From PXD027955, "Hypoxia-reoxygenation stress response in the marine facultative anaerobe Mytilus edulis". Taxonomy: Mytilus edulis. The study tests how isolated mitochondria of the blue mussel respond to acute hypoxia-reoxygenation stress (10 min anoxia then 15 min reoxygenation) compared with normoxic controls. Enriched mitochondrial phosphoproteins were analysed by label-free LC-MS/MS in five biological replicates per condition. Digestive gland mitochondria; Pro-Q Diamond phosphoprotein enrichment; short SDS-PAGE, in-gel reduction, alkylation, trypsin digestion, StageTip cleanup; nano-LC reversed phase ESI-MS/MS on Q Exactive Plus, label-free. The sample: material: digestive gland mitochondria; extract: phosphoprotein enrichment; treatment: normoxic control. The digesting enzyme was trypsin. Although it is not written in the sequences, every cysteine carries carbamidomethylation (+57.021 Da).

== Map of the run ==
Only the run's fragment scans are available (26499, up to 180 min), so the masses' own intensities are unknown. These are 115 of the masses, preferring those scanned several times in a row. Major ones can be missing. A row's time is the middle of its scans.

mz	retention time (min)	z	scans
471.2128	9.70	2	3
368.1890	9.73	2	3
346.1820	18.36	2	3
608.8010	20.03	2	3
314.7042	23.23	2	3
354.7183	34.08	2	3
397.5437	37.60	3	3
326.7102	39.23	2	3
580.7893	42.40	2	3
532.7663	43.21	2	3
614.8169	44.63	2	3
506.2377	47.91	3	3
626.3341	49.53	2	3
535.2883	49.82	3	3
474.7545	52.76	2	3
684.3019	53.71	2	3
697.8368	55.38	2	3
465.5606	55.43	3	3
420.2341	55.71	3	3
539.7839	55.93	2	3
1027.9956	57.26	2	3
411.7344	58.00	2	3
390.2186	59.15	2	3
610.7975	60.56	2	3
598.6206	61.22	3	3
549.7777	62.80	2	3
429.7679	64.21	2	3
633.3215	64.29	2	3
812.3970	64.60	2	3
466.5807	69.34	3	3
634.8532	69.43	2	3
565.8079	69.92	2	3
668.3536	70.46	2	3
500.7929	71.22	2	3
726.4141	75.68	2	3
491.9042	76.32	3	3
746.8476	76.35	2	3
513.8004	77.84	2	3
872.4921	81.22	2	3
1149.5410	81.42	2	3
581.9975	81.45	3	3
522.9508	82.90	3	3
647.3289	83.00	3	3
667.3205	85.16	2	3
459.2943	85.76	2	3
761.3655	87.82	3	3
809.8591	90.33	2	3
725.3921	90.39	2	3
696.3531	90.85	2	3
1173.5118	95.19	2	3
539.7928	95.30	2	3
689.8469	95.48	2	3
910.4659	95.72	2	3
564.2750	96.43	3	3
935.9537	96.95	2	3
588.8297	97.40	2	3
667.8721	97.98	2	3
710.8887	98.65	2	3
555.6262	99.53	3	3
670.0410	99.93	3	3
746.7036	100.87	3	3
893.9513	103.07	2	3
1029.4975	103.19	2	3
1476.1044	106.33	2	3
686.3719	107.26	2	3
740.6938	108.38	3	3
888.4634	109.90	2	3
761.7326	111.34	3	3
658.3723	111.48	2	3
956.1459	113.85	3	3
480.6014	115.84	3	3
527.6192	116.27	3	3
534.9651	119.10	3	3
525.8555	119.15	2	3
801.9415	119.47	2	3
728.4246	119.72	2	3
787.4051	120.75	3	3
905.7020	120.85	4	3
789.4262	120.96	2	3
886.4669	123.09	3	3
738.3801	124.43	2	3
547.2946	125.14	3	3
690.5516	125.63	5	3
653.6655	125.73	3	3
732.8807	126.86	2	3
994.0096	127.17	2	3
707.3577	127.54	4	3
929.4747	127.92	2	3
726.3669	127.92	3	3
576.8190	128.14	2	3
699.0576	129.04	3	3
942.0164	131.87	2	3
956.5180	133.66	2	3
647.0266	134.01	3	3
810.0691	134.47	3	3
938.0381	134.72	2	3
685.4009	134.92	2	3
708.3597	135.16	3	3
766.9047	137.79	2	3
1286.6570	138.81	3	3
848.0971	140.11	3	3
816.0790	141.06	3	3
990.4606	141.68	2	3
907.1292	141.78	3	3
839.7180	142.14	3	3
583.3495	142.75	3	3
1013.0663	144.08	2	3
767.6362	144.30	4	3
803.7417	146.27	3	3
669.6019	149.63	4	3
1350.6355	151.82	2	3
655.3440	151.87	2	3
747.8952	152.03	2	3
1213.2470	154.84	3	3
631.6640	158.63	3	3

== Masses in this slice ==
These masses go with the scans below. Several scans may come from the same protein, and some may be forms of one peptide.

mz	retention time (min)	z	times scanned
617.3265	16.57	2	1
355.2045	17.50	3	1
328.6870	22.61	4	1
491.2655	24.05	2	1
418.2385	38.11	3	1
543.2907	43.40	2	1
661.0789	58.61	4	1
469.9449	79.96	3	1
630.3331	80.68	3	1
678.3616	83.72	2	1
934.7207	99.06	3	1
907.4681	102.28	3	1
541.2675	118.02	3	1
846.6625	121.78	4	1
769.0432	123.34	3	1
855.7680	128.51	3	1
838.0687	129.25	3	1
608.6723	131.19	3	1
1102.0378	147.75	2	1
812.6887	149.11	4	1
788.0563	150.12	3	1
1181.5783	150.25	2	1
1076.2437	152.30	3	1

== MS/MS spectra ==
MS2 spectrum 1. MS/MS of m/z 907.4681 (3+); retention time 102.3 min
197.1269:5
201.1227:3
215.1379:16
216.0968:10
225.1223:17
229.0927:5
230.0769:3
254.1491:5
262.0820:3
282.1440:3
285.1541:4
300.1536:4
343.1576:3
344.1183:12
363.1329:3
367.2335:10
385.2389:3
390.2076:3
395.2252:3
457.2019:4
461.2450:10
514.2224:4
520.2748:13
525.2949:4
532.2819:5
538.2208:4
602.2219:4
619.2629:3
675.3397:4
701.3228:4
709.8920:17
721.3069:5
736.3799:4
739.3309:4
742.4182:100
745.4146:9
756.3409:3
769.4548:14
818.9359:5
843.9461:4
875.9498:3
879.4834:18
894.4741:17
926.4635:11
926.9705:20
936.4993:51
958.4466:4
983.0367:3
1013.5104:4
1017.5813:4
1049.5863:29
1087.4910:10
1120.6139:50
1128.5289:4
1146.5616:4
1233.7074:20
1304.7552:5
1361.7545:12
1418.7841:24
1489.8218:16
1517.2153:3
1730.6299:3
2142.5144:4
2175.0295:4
Likeliest peptide: ELGLNNDITNM[+15.9949]AGGAIALGHPLAASGAR (confidence 0.99)
Ion assignments:
215.14 a2
216.10 int TN
225.12 b2-H2O
229.09 int NN
230.08 int ND
282.14 b3-H2O
285.15 int GLN
300.15 b3
343.16 int NDI
344.12 int NND
363.13 int TNM[+15.9949]
390.21 y4
395.23 b4-H2O
457.20 int LNND
461.25 y5
525.29 y11 2+
532.28 y6
709.89 y16 2+
739.33 b7-NH3
742.42 y8
745.41 y17 2+
756.34 b7
818.94 y18 2+
875.95 y19 2+
879.48 y9
894.47 y20-CH4SO 2+
926.46 y20 2+
926.97 y20 2+ isotope
936.50 y10
983.04 y21 2+
1049.59 y11
1120.61 y12
1233.71 y13
1304.76 y14
1361.75 y15
1418.78 y16
1489.82 y17

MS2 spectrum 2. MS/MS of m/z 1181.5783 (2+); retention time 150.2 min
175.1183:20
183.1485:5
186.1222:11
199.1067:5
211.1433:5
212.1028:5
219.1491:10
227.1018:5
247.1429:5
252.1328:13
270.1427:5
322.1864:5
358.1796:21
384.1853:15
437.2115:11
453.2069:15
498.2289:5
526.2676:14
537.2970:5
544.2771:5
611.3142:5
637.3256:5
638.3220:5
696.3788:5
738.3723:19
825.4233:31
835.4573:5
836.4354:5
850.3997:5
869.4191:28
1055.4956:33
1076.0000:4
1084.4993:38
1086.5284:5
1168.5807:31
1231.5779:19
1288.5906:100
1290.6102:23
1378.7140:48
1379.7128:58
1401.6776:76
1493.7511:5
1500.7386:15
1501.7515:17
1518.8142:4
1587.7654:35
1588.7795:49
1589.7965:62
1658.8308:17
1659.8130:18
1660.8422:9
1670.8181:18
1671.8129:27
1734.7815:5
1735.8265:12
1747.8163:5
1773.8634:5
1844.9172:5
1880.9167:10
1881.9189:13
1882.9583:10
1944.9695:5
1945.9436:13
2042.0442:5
Likeliest peptide: VFGNPLM[+15.9949]SVIGFGSDEFNIFR (confidence 0.99)
Ion assignments:
175.12 y1
219.15 a2
247.14 b2
322.19 y2
358.18 int PLM[+15.9949]
498.23 b5-NH3
544.28 int PLM[+15.9949]SV
611.31 b6-NH3
696.38 y5
825.42 y6
1084.50 y9
1231.58 y10
1288.59 y11
1401.68 y12
1500.74 y13
1501.75 y13 isotope
1587.77 y14
1588.78 y14 isotope
1589.80 y14 2nd isotope
1670.82 y15-CH4SO
1671.81 y15-CH4SO isotope
1944.97 y17

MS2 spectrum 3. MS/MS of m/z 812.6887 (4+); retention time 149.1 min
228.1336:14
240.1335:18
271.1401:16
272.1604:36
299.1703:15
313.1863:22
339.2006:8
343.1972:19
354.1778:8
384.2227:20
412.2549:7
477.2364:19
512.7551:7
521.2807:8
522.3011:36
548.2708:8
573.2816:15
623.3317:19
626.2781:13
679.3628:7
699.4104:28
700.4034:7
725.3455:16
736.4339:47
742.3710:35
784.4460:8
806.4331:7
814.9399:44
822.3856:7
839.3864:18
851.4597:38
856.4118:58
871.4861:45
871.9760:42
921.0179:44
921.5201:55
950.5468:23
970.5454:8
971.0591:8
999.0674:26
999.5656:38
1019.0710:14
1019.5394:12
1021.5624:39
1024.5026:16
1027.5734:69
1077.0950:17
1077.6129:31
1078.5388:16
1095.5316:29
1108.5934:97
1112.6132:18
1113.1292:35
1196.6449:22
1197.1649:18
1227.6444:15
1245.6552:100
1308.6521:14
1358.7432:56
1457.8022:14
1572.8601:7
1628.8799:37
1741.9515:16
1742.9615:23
Likeliest peptide: SALAEGNVNPAAVGGVVIGNVLHSAVDTIYIAR (confidence 0.99)
Ion assignments:
228.13 int AVG
240.13 int PAA
271.14 int GNV
272.16 b3
299.17 int AAVG
313.19 int VGGV
339.20 int PAAV
343.20 b4
354.18 int NPAA
384.22 int VIGN
522.30 y4
623.33 y11 2+
626.28 b7-NH3
725.35 b8-NH3
736.43 y6
742.37 b8
806.43 y15-NH3 2+
814.94 y15 2+
839.39 b9-NH3
851.46 y7
856.41 b9
871.49 y16 2+
921.02 y17 2+
921.52 y17 2+ isotope
970.55 y18 2+
999.07 y19 2+
999.57 y19 2+ isotope
1019.07 y20-NH3 2+
1021.56 y9
1024.50 b11
1027.57 y20 2+
1077.10 y21 2+
1095.53 b12
1108.59 y10
1112.61 y22 2+
1227.64 y11-H2O
1245.66 y11
1308.65 b15
1358.74 y12
1457.80 y13
1628.88 y15
1741.95 y16
1742.96 y16 isotope

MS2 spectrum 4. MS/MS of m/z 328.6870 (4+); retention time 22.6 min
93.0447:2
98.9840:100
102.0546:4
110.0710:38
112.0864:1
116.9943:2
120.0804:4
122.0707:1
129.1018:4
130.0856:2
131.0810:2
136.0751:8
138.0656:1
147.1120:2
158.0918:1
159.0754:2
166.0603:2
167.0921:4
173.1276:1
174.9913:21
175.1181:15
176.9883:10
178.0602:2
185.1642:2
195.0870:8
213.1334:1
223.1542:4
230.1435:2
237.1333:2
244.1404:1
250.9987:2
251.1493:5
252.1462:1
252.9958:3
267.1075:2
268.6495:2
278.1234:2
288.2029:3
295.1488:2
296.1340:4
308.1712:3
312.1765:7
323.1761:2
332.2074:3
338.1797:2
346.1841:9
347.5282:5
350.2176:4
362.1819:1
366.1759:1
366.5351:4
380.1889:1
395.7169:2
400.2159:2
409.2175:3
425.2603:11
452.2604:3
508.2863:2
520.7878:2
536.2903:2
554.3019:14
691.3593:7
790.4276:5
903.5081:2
Likeliest peptide: ITGHLVHELHR (confidence 0.99)
Ion assignments:
102.05 imm E
110.07 imm H
112.09 imm R-NH3
158.09 y1-NH3
175.12 y1
213.13 y3 2+
268.65 y4-H2O 2+
278.12 int TGH-H2O
295.15 y2-NH3
296.13 int TGH
308.17 int GHL
312.18 y2
346.18 y5 2+
347.53 y8 3+
350.22 int HLV
362.18 int HEL-H2O
366.18 int VHE
366.54 y9 3+
380.19 int HEL
395.72 y6 2+
400.22 y10 3+
409.22 b4
425.26 y3
452.26 y7 2+
520.79 y8 2+
536.29 y4-H2O
554.30 y4
691.36 y5
790.43 y6
903.51 y7

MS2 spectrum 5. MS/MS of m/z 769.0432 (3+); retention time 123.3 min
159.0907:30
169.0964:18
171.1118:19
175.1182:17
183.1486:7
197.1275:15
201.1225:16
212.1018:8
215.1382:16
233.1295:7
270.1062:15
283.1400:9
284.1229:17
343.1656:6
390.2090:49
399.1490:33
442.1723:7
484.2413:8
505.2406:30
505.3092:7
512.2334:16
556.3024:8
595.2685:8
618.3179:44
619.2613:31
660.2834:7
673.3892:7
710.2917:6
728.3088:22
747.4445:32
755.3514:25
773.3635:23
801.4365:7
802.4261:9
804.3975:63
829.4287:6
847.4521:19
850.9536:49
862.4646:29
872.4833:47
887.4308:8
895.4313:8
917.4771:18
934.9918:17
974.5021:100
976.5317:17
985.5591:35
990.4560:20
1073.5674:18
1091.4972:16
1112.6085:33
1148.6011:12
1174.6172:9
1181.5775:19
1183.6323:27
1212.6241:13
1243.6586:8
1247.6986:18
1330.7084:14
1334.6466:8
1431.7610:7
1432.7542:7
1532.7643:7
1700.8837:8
Likeliest peptide: VATEDSGIPTCTVGLWIDAGSR (confidence 0.99)
Ion assignments:
159.09 imm W
171.11 b2
175.12 y1
390.21 y4
505.24 y5
618.32 y6
660.28 b7
755.35 b8-H2O
773.36 b8
804.40 y7
917.48 y8
974.50 y9
1073.57 y10
1174.62 y11
1334.65 y12

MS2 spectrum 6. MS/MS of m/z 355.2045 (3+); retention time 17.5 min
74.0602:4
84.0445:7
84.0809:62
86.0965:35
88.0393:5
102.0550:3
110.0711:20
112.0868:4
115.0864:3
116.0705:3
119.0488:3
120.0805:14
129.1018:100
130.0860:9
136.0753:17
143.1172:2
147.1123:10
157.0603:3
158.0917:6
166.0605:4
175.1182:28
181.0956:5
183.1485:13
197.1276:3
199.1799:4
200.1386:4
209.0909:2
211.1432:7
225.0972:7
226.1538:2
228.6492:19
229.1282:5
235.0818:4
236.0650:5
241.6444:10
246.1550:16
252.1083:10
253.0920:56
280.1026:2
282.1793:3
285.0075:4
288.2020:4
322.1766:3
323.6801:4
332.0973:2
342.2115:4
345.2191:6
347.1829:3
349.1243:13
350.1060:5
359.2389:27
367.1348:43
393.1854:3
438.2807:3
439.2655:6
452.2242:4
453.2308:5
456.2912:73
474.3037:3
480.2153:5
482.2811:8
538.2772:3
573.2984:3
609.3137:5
Likeliest peptide: DHNLKPLAR (confidence 0.99)
Ion assignments:
84.08 imm K-NH3
86.10 imm L/I
88.04 a1
110.07 imm H
112.09 imm R-NH3
158.09 y1-NH3
175.12 y1
183.15 int PL-CO
211.14 int PL
225.10 a2
226.15 int KP
228.65 y4 2+
229.13 y2-NH3
235.08 b2-H2O
246.16 y2
252.11 int HN
253.09 b2
282.18 int PLA
342.21 y3-NH3
349.12 b3-H2O
350.11 b3-NH3
359.24 y3
367.13 b3
438.28 y4-H2O
439.27 y4-NH3
452.22 a4
456.29 y4
480.22 b4

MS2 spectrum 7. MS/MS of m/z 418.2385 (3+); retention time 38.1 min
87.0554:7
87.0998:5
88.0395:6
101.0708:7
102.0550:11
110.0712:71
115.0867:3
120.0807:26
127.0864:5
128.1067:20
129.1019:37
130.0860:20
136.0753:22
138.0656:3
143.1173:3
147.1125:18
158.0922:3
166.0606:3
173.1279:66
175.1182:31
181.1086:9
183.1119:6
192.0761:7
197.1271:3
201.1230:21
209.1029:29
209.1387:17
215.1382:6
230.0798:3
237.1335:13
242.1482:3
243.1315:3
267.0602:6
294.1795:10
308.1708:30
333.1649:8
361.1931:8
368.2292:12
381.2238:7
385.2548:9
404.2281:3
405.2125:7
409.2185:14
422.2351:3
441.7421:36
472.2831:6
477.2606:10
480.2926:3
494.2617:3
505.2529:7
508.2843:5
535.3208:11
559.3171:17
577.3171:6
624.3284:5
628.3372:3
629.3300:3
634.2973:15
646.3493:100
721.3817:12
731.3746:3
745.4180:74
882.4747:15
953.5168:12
Likeliest peptide: VTVAHVSSSPLR (confidence 0.99)
Ion assignments:
110.07 imm H
158.09 y1-NH3
173.13 a2
175.12 y1
181.11 int AH-CO
183.11 b2-H2O
201.12 b2
209.10 int AH
209.14 int HV-CO
237.13 int HV
308.17 int VAH
368.23 y3-NH3
385.25 y3
409.22 int TVAH
441.74 y8 2+
472.28 y4
477.26 y9 2+
480.29 a5
508.28 b5
559.32 y5
577.32 y11 2+
628.34 y6-H2O
646.35 y6
745.42 y7
882.47 y8
953.52 y9

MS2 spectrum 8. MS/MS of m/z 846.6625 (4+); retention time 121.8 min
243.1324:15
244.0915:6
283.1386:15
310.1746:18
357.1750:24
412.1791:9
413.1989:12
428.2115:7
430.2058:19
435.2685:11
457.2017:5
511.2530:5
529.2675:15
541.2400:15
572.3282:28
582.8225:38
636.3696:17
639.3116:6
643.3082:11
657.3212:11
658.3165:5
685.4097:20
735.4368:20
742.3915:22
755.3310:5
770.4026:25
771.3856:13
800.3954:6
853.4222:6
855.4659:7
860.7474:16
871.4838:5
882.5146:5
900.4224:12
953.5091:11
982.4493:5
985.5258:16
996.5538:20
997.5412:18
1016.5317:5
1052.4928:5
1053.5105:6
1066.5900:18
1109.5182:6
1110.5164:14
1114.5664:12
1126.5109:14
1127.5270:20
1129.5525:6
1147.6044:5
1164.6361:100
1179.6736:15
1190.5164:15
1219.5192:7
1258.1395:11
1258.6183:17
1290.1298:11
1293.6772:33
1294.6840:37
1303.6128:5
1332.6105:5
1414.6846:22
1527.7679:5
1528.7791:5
Likeliest peptide: LAGGYENVPTVDIHM[+15.9949]NQIGNEENWLHFLR isolated at M+1 (confidence 0.80); or LAGGYEN[+0.9840]VPTVDIHM[+15.9949]NQIGNEENWLHFLR (confidence 0.05); or none of these (confidence 0.15)
Either deamidation, or the instrument picked a heavier isotope.
Ion assignments (first sequence):
435.27 y3
572.33 y4
685.41 y5
871.48 y6
985.53 y7
1114.57 y8
1126.51 b21-NH3 2+
1190.52 b22-H2O 2+
1290.13 y21 2+
1414.68 y11
1527.77 y12
1528.78 y12 isotope

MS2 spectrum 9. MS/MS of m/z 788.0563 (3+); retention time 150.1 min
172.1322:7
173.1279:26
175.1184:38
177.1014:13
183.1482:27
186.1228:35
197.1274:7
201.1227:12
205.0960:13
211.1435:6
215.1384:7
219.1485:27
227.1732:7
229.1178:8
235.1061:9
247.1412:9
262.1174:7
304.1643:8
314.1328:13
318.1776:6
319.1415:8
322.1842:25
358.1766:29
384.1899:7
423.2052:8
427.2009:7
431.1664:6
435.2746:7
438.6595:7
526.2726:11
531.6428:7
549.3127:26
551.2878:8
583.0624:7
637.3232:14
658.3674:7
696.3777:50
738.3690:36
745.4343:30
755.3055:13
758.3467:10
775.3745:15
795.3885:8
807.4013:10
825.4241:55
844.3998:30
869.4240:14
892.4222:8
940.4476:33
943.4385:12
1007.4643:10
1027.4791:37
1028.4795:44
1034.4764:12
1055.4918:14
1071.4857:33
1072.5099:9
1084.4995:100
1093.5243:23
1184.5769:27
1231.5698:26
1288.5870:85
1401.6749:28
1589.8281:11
Same neutral mass as scan 2, at another charge and at about the same time. Shared peaks include scan 2's y1, y2, y5, y6, y9, y10, y11 and y12.
Likeliest peptide: VFGNPLM[+15.9949]SVIGFGSDEFNIFR (confidence 0.99)
Ion assignments:
175.12 y1
177.10 int FG-CO
183.15 int PL-CO
205.10 int FG
211.14 int PL
219.15 a2
247.14 b2
262.12 int FN
304.16 b3
318.18 int IGF
322.18 y2
358.18 int PLM[+15.9949]
435.27 y3
549.31 y4
696.38 y5
758.35 b7-NH3
775.37 b7
807.40 y6-H2O
825.42 y6
844.40 b8-H2O
940.45 y7
1027.48 y8
1028.48 y8 isotope
1084.50 y9
1231.57 y10
1288.59 y11
1401.67 y12

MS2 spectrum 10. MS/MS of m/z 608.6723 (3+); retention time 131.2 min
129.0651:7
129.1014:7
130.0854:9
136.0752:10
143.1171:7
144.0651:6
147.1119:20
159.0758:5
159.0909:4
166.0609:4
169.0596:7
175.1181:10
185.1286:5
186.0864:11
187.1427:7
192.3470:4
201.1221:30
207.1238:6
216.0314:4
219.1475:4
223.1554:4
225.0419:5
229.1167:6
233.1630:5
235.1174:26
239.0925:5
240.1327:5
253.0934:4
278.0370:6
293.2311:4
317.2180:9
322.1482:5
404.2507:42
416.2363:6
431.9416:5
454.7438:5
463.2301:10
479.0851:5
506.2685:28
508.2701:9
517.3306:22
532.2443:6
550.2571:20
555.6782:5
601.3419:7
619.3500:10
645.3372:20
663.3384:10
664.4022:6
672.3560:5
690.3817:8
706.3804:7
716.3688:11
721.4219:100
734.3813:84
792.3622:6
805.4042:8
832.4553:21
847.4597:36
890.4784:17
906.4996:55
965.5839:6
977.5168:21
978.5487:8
Likeliest peptide: DLPHSLALAGQGFLSGIK (confidence 0.99)
Ion assignments:
129.07 int AG
129.10 y1-H2O
130.09 y1-NH3
147.11 y1
185.13 int LA
186.09 int GQ
201.12 a2
207.12 int PH-CO
229.12 b2
235.12 int PH
317.22 y3
322.15 int PHS
404.25 y4
416.24 y8-H2O 2+
463.23 b4
506.27 int PHSLA
517.33 y5
532.24 b5-H2O
550.26 b5
619.35 int PHSLAL
645.34 b6-H2O
663.34 b6
664.40 y6
706.38 a7
716.37 b7-H2O
721.42 y7
734.38 b7
832.46 y8-NH3
847.46 b8
906.50 y9
977.52 y10

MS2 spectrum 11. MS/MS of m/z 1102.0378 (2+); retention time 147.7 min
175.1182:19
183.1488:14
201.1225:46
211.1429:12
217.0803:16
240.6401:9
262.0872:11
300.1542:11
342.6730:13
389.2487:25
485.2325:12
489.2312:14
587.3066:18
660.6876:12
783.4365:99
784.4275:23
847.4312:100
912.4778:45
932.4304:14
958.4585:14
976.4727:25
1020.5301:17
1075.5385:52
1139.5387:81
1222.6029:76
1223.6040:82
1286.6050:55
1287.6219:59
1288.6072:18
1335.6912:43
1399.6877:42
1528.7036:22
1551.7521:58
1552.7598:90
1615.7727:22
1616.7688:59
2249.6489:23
Likeliest peptide: DLTTGVSELFYEPVM[+15.9949]DTLR isolated at M+1 (confidence 0.98)
Ion assignments:
175.12 y1
201.12 a2
389.25 y3
489.23 int YEPV
587.31 b6
783.44 y7-CH4SO
847.43 y7
912.48 y8-CH4SO
958.46 y8-H2O
976.47 y8
1075.54 y9-CH4SO
1139.54 y9
1222.60 y10-CH4SO
1223.60 y10-CH4SO isotope
1286.61 y10
1335.69 y11-CH4SO
1399.69 y11
1551.75 b14
1552.76 b14 isotope
1615.77 y13
1616.77 y13 isotope

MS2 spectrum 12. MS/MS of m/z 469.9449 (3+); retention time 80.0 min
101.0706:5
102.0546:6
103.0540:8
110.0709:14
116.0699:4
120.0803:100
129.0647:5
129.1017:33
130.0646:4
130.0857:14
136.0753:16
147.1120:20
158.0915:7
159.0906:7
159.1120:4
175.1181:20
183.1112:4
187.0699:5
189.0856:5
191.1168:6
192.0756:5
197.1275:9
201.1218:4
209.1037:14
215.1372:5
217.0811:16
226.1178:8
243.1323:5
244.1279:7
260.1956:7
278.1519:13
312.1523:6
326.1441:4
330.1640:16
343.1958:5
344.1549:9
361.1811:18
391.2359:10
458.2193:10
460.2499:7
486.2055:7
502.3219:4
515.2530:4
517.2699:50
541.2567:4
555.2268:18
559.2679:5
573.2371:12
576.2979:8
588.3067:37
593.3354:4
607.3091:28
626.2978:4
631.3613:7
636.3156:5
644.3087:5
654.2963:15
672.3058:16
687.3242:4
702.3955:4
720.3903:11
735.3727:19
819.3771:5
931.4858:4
Likeliest peptide: KHLVDLAELELK (confidence 0.90)
Ion assignments:
102.05 imm E
110.07 imm H
129.10 y1-H2O
130.09 y1-NH3
147.11 y1
260.20 y2
502.32 y4
593.34 b5
631.36 y5
702.40 y6

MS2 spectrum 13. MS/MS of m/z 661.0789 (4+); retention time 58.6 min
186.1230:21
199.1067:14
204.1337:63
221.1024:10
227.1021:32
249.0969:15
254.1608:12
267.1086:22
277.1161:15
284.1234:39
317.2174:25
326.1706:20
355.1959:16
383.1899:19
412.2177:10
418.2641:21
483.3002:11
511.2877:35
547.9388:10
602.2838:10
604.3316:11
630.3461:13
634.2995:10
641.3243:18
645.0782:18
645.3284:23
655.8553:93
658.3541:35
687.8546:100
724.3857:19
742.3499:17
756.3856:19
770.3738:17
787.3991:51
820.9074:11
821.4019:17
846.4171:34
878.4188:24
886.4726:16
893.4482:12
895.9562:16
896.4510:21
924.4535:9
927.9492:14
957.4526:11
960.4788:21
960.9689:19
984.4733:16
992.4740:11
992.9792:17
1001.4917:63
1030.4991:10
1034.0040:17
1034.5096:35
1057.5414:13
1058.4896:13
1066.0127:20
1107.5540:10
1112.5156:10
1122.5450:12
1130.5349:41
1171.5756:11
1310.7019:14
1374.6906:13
Likeliest peptide: KGPEVFEVDEHPRPQTTM[+15.9949]ETLGK (confidence 0.99)
Ion assignments:
186.12 b2
199.11 int PE-CO
204.13 y2
227.10 int PE
249.10 int EH-H2O
254.16 int PR
267.11 int EH
277.12 int FE
284.12 int GPE
317.22 y3
326.17 int PEV
383.19 int GPEV
412.22 b4
418.26 y4
511.29 b5
602.28 int PEVFE
630.35 y6-CH4SO
634.30 b11 2+
641.32 b6-NH3
645.08 precursor-CH4SO 4+
645.33 precursor-CH4SO 4+ isotope
655.86 y12-CH4SO 2+
658.35 b6
687.85 y12 2+
724.39 y13-CH4SO 2+
756.39 y13 2+
770.37 b7-NH3
787.40 b7
820.91 y14 2+
821.40 y14 2+ isotope
846.42 y15-CH4SO 2+
878.42 y15 2+
886.47 b8
895.96 y16-CH4SO 2+
896.45 y16-CH4SO 2+ isotope
927.95 y16 2+
960.48 y17-CH4SO 2+
984.47 b9-NH3
992.47 y17 2+
992.98 y17 2+ isotope
1001.49 b9
1034.00 y18-CH4SO 2+
1034.51 y18-CH4SO 2+ isotope
1066.01 y18 2+
1112.52 b19 2+
1130.53 b10
1310.70 y12-CH4SO
1374.69 y12

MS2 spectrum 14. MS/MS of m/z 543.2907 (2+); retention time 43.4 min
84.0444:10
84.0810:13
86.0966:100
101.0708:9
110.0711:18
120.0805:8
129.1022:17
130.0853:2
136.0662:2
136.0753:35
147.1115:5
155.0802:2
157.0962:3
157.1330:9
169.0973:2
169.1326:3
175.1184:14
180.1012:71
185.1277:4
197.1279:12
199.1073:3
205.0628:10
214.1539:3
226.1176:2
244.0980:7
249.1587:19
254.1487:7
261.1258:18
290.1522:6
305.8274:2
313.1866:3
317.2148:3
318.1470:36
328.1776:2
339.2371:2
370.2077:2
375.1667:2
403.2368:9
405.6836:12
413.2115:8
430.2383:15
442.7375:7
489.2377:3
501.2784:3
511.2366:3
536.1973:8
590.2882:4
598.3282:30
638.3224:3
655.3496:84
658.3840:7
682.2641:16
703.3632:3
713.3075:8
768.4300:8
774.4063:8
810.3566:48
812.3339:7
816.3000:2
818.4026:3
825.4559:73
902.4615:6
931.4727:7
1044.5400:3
Likeliest peptide: IM[+15.9949]GIGPAPASR (confidence 0.99)
Ion assignments:
86.10 imm L/I
155.08 int GP
169.10 int PA
175.12 y1
197.13 b2-CH4SO
205.06 int M[+15.9949]G
226.12 int GPA
254.15 b3-CH4SO
261.13 b2
290.15 a3
318.15 b3
328.18 y7 2+
375.17 int M[+15.9949]GIG
413.21 y4-NH3
430.24 y4
501.28 y5
598.33 y6
655.35 y7
768.43 y8
825.46 y9
Probable second peptide in the scan: ALQALTGEQR [z=2] - b2 185.13, b3 313.19, y4 489.24, y5 590.29, y7 774.41, y8 902.46

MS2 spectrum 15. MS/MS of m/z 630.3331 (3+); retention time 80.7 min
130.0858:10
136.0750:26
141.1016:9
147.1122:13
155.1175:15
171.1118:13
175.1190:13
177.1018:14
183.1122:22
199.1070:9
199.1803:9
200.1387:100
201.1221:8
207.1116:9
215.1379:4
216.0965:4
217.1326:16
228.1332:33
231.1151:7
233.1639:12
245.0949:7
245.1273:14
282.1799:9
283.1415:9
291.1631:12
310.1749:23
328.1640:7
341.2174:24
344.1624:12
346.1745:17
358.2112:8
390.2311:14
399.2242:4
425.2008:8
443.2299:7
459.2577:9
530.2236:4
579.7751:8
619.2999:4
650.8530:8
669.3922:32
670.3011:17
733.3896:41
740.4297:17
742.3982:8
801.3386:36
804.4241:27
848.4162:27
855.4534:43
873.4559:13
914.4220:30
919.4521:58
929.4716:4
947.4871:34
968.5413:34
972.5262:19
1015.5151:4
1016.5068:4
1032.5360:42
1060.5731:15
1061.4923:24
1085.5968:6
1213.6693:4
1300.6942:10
Likeliest peptide: GFQSAISHIVGGTSNSVAR isolated at M+1 (confidence 0.60); or none of these (confidence 0.40)
Ion assignments:
175.12 y1
177.10 a2
848.42 y9
929.47 y10-H2O
947.49 y10
1060.57 y11

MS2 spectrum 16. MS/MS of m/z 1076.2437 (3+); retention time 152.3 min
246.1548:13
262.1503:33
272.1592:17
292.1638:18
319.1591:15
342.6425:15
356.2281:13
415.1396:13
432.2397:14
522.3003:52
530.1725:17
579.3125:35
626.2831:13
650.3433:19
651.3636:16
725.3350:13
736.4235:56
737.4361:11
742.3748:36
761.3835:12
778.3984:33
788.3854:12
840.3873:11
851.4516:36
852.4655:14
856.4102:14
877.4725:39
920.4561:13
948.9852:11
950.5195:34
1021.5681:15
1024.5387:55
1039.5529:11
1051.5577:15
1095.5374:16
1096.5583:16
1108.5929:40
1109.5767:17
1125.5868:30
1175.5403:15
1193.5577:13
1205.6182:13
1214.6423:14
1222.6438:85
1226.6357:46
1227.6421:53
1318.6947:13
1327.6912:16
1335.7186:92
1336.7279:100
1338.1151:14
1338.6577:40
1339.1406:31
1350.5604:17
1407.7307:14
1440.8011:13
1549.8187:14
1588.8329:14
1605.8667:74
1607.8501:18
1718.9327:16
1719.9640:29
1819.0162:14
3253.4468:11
Likeliest peptide: SALAEGNVNPAAVGGVVIGNVLNSAVDTIYIAR isolated at M+2 (confidence 0.98)
Ion assignments:
246.15 y2
272.16 b3
522.30 y4
626.28 b7-NH3
725.34 b8-NH3
736.42 y6
742.37 b8
851.45 y7
856.41 b9
950.52 y8
1021.57 y9
1095.54 b12
1108.59 y10
1205.62 y11-NH3
1222.64 y11
1318.69 y12-NH3
1335.72 y12
1336.73 y12 isotope
1407.73 b16
1588.83 y15-NH3
1605.87 y15
1718.93 y16

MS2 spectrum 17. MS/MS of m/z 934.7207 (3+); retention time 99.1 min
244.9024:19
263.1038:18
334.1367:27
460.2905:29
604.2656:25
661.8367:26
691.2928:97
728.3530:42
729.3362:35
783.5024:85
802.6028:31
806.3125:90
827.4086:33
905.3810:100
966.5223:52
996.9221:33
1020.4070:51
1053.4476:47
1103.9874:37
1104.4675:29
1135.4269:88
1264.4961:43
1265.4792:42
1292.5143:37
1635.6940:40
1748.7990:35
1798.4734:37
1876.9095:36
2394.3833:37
Likeliest peptide: AFDDM[+15.9949]TLDELNEKEDDVDEEEER (confidence 0.99)
Ion assignments:
263.10 int FD
334.14 b3
691.29 y5
806.31 y6
905.38 y7
996.92 y16 2+
1020.41 y8
1053.45 y17 2+
1103.99 y18 2+
1135.43 y9
1264.50 y10
1292.51 y21 2+
1635.69 y13

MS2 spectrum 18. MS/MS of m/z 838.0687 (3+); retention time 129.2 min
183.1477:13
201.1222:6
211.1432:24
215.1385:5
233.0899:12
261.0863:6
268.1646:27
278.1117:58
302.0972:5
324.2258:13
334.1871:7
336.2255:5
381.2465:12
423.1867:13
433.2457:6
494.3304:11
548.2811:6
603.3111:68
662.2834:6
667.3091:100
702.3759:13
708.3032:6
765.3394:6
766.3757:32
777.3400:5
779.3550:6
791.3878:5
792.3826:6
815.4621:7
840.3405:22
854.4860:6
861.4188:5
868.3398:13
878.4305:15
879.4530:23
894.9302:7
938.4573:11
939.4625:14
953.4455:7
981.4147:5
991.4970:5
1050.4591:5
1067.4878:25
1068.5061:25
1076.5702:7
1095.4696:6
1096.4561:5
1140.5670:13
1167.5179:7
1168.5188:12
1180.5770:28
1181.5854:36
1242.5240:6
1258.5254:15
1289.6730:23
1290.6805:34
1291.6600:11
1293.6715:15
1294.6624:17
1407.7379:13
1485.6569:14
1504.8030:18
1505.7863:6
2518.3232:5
Likeliest peptide: YNIPVHVDCCLGGFLVPFM[+15.9949]EK isolated at M+1 (confidence 0.90)
Ion assignments:
261.09 b2-NH3
278.11 b2
334.19 int PVH
423.19 y3
548.28 int PVHVD
603.31 y5-CH4SO
667.31 y5
702.38 y6-CH4SO
708.30 int PVHVDC
766.38 y6
815.46 y7-CH4SO
879.45 y7
938.46 b8
939.46 b8 isotope
1076.57 y10-CH4SO
1140.57 y10
1258.53 b10
1485.66 b13

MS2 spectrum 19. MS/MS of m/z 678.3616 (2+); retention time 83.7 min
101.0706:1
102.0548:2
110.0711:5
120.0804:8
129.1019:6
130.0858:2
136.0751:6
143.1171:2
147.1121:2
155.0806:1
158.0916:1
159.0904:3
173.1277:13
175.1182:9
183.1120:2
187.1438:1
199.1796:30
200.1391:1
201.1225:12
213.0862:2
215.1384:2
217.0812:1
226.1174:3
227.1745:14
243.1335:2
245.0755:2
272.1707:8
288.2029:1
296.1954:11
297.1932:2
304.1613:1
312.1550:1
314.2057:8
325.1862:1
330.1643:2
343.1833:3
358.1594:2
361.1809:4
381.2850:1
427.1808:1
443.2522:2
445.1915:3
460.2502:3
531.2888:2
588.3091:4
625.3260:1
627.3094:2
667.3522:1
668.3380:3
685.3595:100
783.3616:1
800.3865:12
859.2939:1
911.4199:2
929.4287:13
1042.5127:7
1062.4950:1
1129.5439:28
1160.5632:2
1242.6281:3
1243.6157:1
Likeliest peptide: ILSLEDPGAVGER (confidence 0.99)
Ion assignments:
102.05 imm E
155.08 int PG
158.09 y1-NH3
173.13 int LS-CO
175.12 y1
183.11 int LS-H2O
199.18 a2
201.12 int LS
213.09 int DP
215.14 int LE-CO
217.08 int ED-CO
226.12 int PGA
227.17 b2
243.13 int LE
245.08 int ED
296.20 b3-H2O
304.16 y2
312.16 int SLE-H2O
314.21 b3
325.19 int PGAV
330.16 int SLE
343.18 y7 2+
358.16 int LED
361.18 y3
445.19 int SLED
460.25 y4
531.29 y5
588.31 y6
667.35 y7-H2O
668.34 y7-NH3
685.36 y7
783.36 y8-NH3
800.39 y8
911.42 y9-H2O
929.43 y9
1042.51 y10
1129.54 y11
1242.63 y12

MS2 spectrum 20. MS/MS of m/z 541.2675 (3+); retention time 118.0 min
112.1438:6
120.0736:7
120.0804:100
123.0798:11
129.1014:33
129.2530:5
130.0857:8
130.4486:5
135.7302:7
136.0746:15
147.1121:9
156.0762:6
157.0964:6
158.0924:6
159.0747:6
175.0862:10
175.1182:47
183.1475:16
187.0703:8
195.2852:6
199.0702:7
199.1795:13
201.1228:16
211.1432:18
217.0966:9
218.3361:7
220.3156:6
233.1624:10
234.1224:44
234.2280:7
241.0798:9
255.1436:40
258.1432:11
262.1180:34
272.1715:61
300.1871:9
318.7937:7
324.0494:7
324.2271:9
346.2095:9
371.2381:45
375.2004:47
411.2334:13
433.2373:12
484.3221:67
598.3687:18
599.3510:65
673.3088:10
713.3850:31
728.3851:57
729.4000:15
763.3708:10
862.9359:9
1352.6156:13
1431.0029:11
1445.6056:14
Likeliest peptide: NFLFNEEEDLVPR (confidence 0.99)
Ion assignments:
120.08 imm F
158.09 y1-NH3
175.12 y1
234.12 a2
255.14 y2-NH3
262.12 b2
272.17 y2
371.24 y3
375.20 b3
484.32 y4
599.35 y5
728.39 y6

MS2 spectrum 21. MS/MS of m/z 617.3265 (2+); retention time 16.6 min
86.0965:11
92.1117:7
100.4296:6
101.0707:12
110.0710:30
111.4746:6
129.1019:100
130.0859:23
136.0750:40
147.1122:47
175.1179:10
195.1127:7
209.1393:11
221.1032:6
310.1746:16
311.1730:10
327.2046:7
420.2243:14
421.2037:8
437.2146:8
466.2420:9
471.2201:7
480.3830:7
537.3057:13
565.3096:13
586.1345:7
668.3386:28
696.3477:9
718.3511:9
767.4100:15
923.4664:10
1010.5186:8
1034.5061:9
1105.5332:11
Likeliest peptide: none found

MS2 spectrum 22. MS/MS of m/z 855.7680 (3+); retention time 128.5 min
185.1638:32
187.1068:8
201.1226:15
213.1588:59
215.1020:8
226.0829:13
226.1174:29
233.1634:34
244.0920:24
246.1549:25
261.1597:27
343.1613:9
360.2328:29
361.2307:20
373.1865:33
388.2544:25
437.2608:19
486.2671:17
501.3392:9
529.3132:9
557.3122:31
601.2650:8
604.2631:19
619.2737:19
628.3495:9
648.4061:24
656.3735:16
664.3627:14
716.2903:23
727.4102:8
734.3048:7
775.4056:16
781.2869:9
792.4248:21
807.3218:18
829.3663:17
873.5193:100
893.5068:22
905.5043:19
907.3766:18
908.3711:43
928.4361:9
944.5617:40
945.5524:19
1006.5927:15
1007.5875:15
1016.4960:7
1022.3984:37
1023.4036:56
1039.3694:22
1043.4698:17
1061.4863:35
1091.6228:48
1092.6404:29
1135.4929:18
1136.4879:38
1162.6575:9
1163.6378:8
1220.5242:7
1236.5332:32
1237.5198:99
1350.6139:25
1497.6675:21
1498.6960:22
Likeliest peptide: EVKDM[+15.9949]DIVDVNEAFAPQFLAVAK (confidence 0.90)
Ion assignments:
201.12 a2
343.16 int VNE
373.19 int PQF
388.25 y4
437.26 y8 2+
486.27 int PQFL
501.34 y5
601.27 b5-H2O
619.27 b5
648.41 y6
656.37 int PQFLAV
716.29 b6-H2O
734.30 b6
829.37 b7-H2O
873.52 y8
928.44 b8-H2O
944.56 y9
1043.47 b9-H2O
1061.49 b9
1091.62 y10
1162.66 y11
Probable second peptide in the scan: VLFITLDTSDEDNAR [z=2] - b2 213.16, y2 246.15, y5 604.26, y8 907.38, y9 1022.40, y11 1236.53

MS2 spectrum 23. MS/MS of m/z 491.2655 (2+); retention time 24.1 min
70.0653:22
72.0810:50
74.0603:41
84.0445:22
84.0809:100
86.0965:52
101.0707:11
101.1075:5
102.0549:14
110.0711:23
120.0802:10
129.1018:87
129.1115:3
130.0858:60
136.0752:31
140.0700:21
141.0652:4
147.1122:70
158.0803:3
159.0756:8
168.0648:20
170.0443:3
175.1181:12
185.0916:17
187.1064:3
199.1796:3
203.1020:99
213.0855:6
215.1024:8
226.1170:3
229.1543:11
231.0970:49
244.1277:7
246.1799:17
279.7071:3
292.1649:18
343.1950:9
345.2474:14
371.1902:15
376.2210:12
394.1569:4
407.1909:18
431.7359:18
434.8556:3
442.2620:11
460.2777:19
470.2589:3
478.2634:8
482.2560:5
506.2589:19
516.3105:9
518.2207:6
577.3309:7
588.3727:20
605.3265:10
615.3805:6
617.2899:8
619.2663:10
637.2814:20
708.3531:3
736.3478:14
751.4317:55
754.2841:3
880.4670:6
Likeliest peptide: TEYKDVVK (confidence 0.99)
Ion assignments:
72.08 imm V
74.06 a1
84.04 imm E-H2O
84.08 imm K-NH3
101.11 imm K
102.05 imm E
129.10 y1-H2O
130.09 y1-NH3
136.08 imm Y
147.11 y1
187.11 int DV-CO
203.10 a2
213.09 b2-H2O
215.10 int DV
229.15 y2-NH3
231.10 b2
244.13 int KD
246.18 y2
292.16 int YK
343.20 int KDV
345.25 y3
376.22 y6 2+
394.16 b3
407.19 int YKD
431.74 y7-H2O 2+
442.26 y4-H2O
460.28 y4
482.26 precursor-H2O 2+
506.26 int YKDV
588.37 y5
619.27 b5-H2O
637.28 b5
708.35 a6
736.35 b6
751.43 y6
880.47 y7

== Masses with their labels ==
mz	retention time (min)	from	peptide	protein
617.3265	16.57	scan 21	unassigned	-
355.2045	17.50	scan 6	DHNLKPLAR	ACAA2 (A0A8S3QVF9)
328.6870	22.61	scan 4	ITGHLVHELHR	ACAA2 (A0A8S3QVF9)
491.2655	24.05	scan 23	TEYKDVVK	Amino acid transporter (A0A8S3VD63)
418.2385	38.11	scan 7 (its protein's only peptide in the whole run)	VTVAHVSSSPLR	Uncharacterized protein (A0A8S3UMH7) (rests on one peptide)
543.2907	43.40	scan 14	IM[+15.9949]GIGPAPASR	ACAA2 (A0A8S3QVF9)
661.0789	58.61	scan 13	KGPEVFEVDEHPRPQTTM[+15.9949]ETLGK	ACAA2 (A0A8S3QVF9)
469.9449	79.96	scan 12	KHLVDLAELELK	SNX5_6_32 (A0A8S3TJB8)
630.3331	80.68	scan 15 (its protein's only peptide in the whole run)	GFQSAISHIVGGTSNSVAR isolated at M+1 (uncertain)	VPS13A_C (A0A8S3S0G9), if the peptide is right (rests on one peptide)
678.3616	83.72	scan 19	ILSLEDPGAVGER	Amino acid transporter (A0A8S3VD63)
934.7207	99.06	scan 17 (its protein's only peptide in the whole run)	AFDDM[+15.9949]TLDELNEKEDDVDEEEER	Viral IAP-associated factor homolog,Phosducin-like protein 3,Phosducin-like protein 2 (A0A8S3UFR4) (rests on one peptide)
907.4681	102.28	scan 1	ELGLNNDITNM[+15.9949]AGGAIALGHPLAASGAR	ACAA2 (A0A8S3QVF9)
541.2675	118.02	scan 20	NFLFNEEEDLVPR	sphinganine-1-phosphate aldolase (A0A8S3QE47)
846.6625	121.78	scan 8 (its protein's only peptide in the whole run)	LAGGYENVPTVDIHM[+15.9949]NQIGNEENWLHFLR isolated at M+1 (uncertain)	procollagen-lysine 5-dioxygenase (A0A8S3T3L8) (rests on one peptide)
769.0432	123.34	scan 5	VATEDSGIPTCTVGLWIDAGSR	PMPCB (A0A8S3SL70)
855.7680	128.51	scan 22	EVKDM[+15.9949]DIVDVNEAFAPQFLAVAK	ACAA2 (A0A8S3QVF9)
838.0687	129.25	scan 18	YNIPVHVDCCLGGFLVPFM[+15.9949]EK isolated at M+1	sphinganine-1-phosphate aldolase (A0A8S3QE47)
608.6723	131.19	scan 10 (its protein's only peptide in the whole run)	DLPHSLALAGQGFLSGIK	VPS13A_C (A0A8S3S0G9) (rests on one peptide)
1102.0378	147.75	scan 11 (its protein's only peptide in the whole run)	DLTTGVSELFYEPVM[+15.9949]DTLR isolated at M+1	VPS13A_C (A0A8S3S0G9) (rests on one peptide)
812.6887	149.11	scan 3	SALAEGNVNPAAVGGVVIGNVLHSAVDTIYIAR	a variant or close relative of ACAA2 (A0A8S3QVF9)
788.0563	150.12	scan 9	VFGNPLM[+15.9949]SVIGFGSDEFNIFR	sphinganine-1-phosphate aldolase (A0A8S3QE47)
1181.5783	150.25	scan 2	VFGNPLM[+15.9949]SVIGFGSDEFNIFR	sphinganine-1-phosphate aldolase (A0A8S3QE47)
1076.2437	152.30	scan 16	SALAEGNVNPAAVGGVVIGNVLNSAVDTIYIAR isolated at M+2	ACAA2 (A0A8S3QVF9)

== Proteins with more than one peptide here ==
- Scans 1, 3, 4, 6, 13, 14, 16 and 22: 8 peptides of ACAA2 (MEDL_11755, A0A8S3QVF9) or of its close relatives.
- Scans 2, 9, 18 and 20: 3 peptides of sphinganine-1-phosphate aldolase (MEDL_7266, A0A8S3QE47). These scans cover residues 51-63, 287-307 and 432-452 of its 545 residues.
- Scans 10 and 11: 2 peptides of VPS13A_C (MEDL_26415, A0A8S3S0G9). These scans cover residues 1195-1213 and 1275-1292 of its 1500 residues. Scan 15 may belong here too.
- Scans 19 and 23: 2 peptides of Amino acid transporter (MEDL_66542, A0A8S3VD63). These scans cover residues 194-201 and 332-344 of its 588 residues.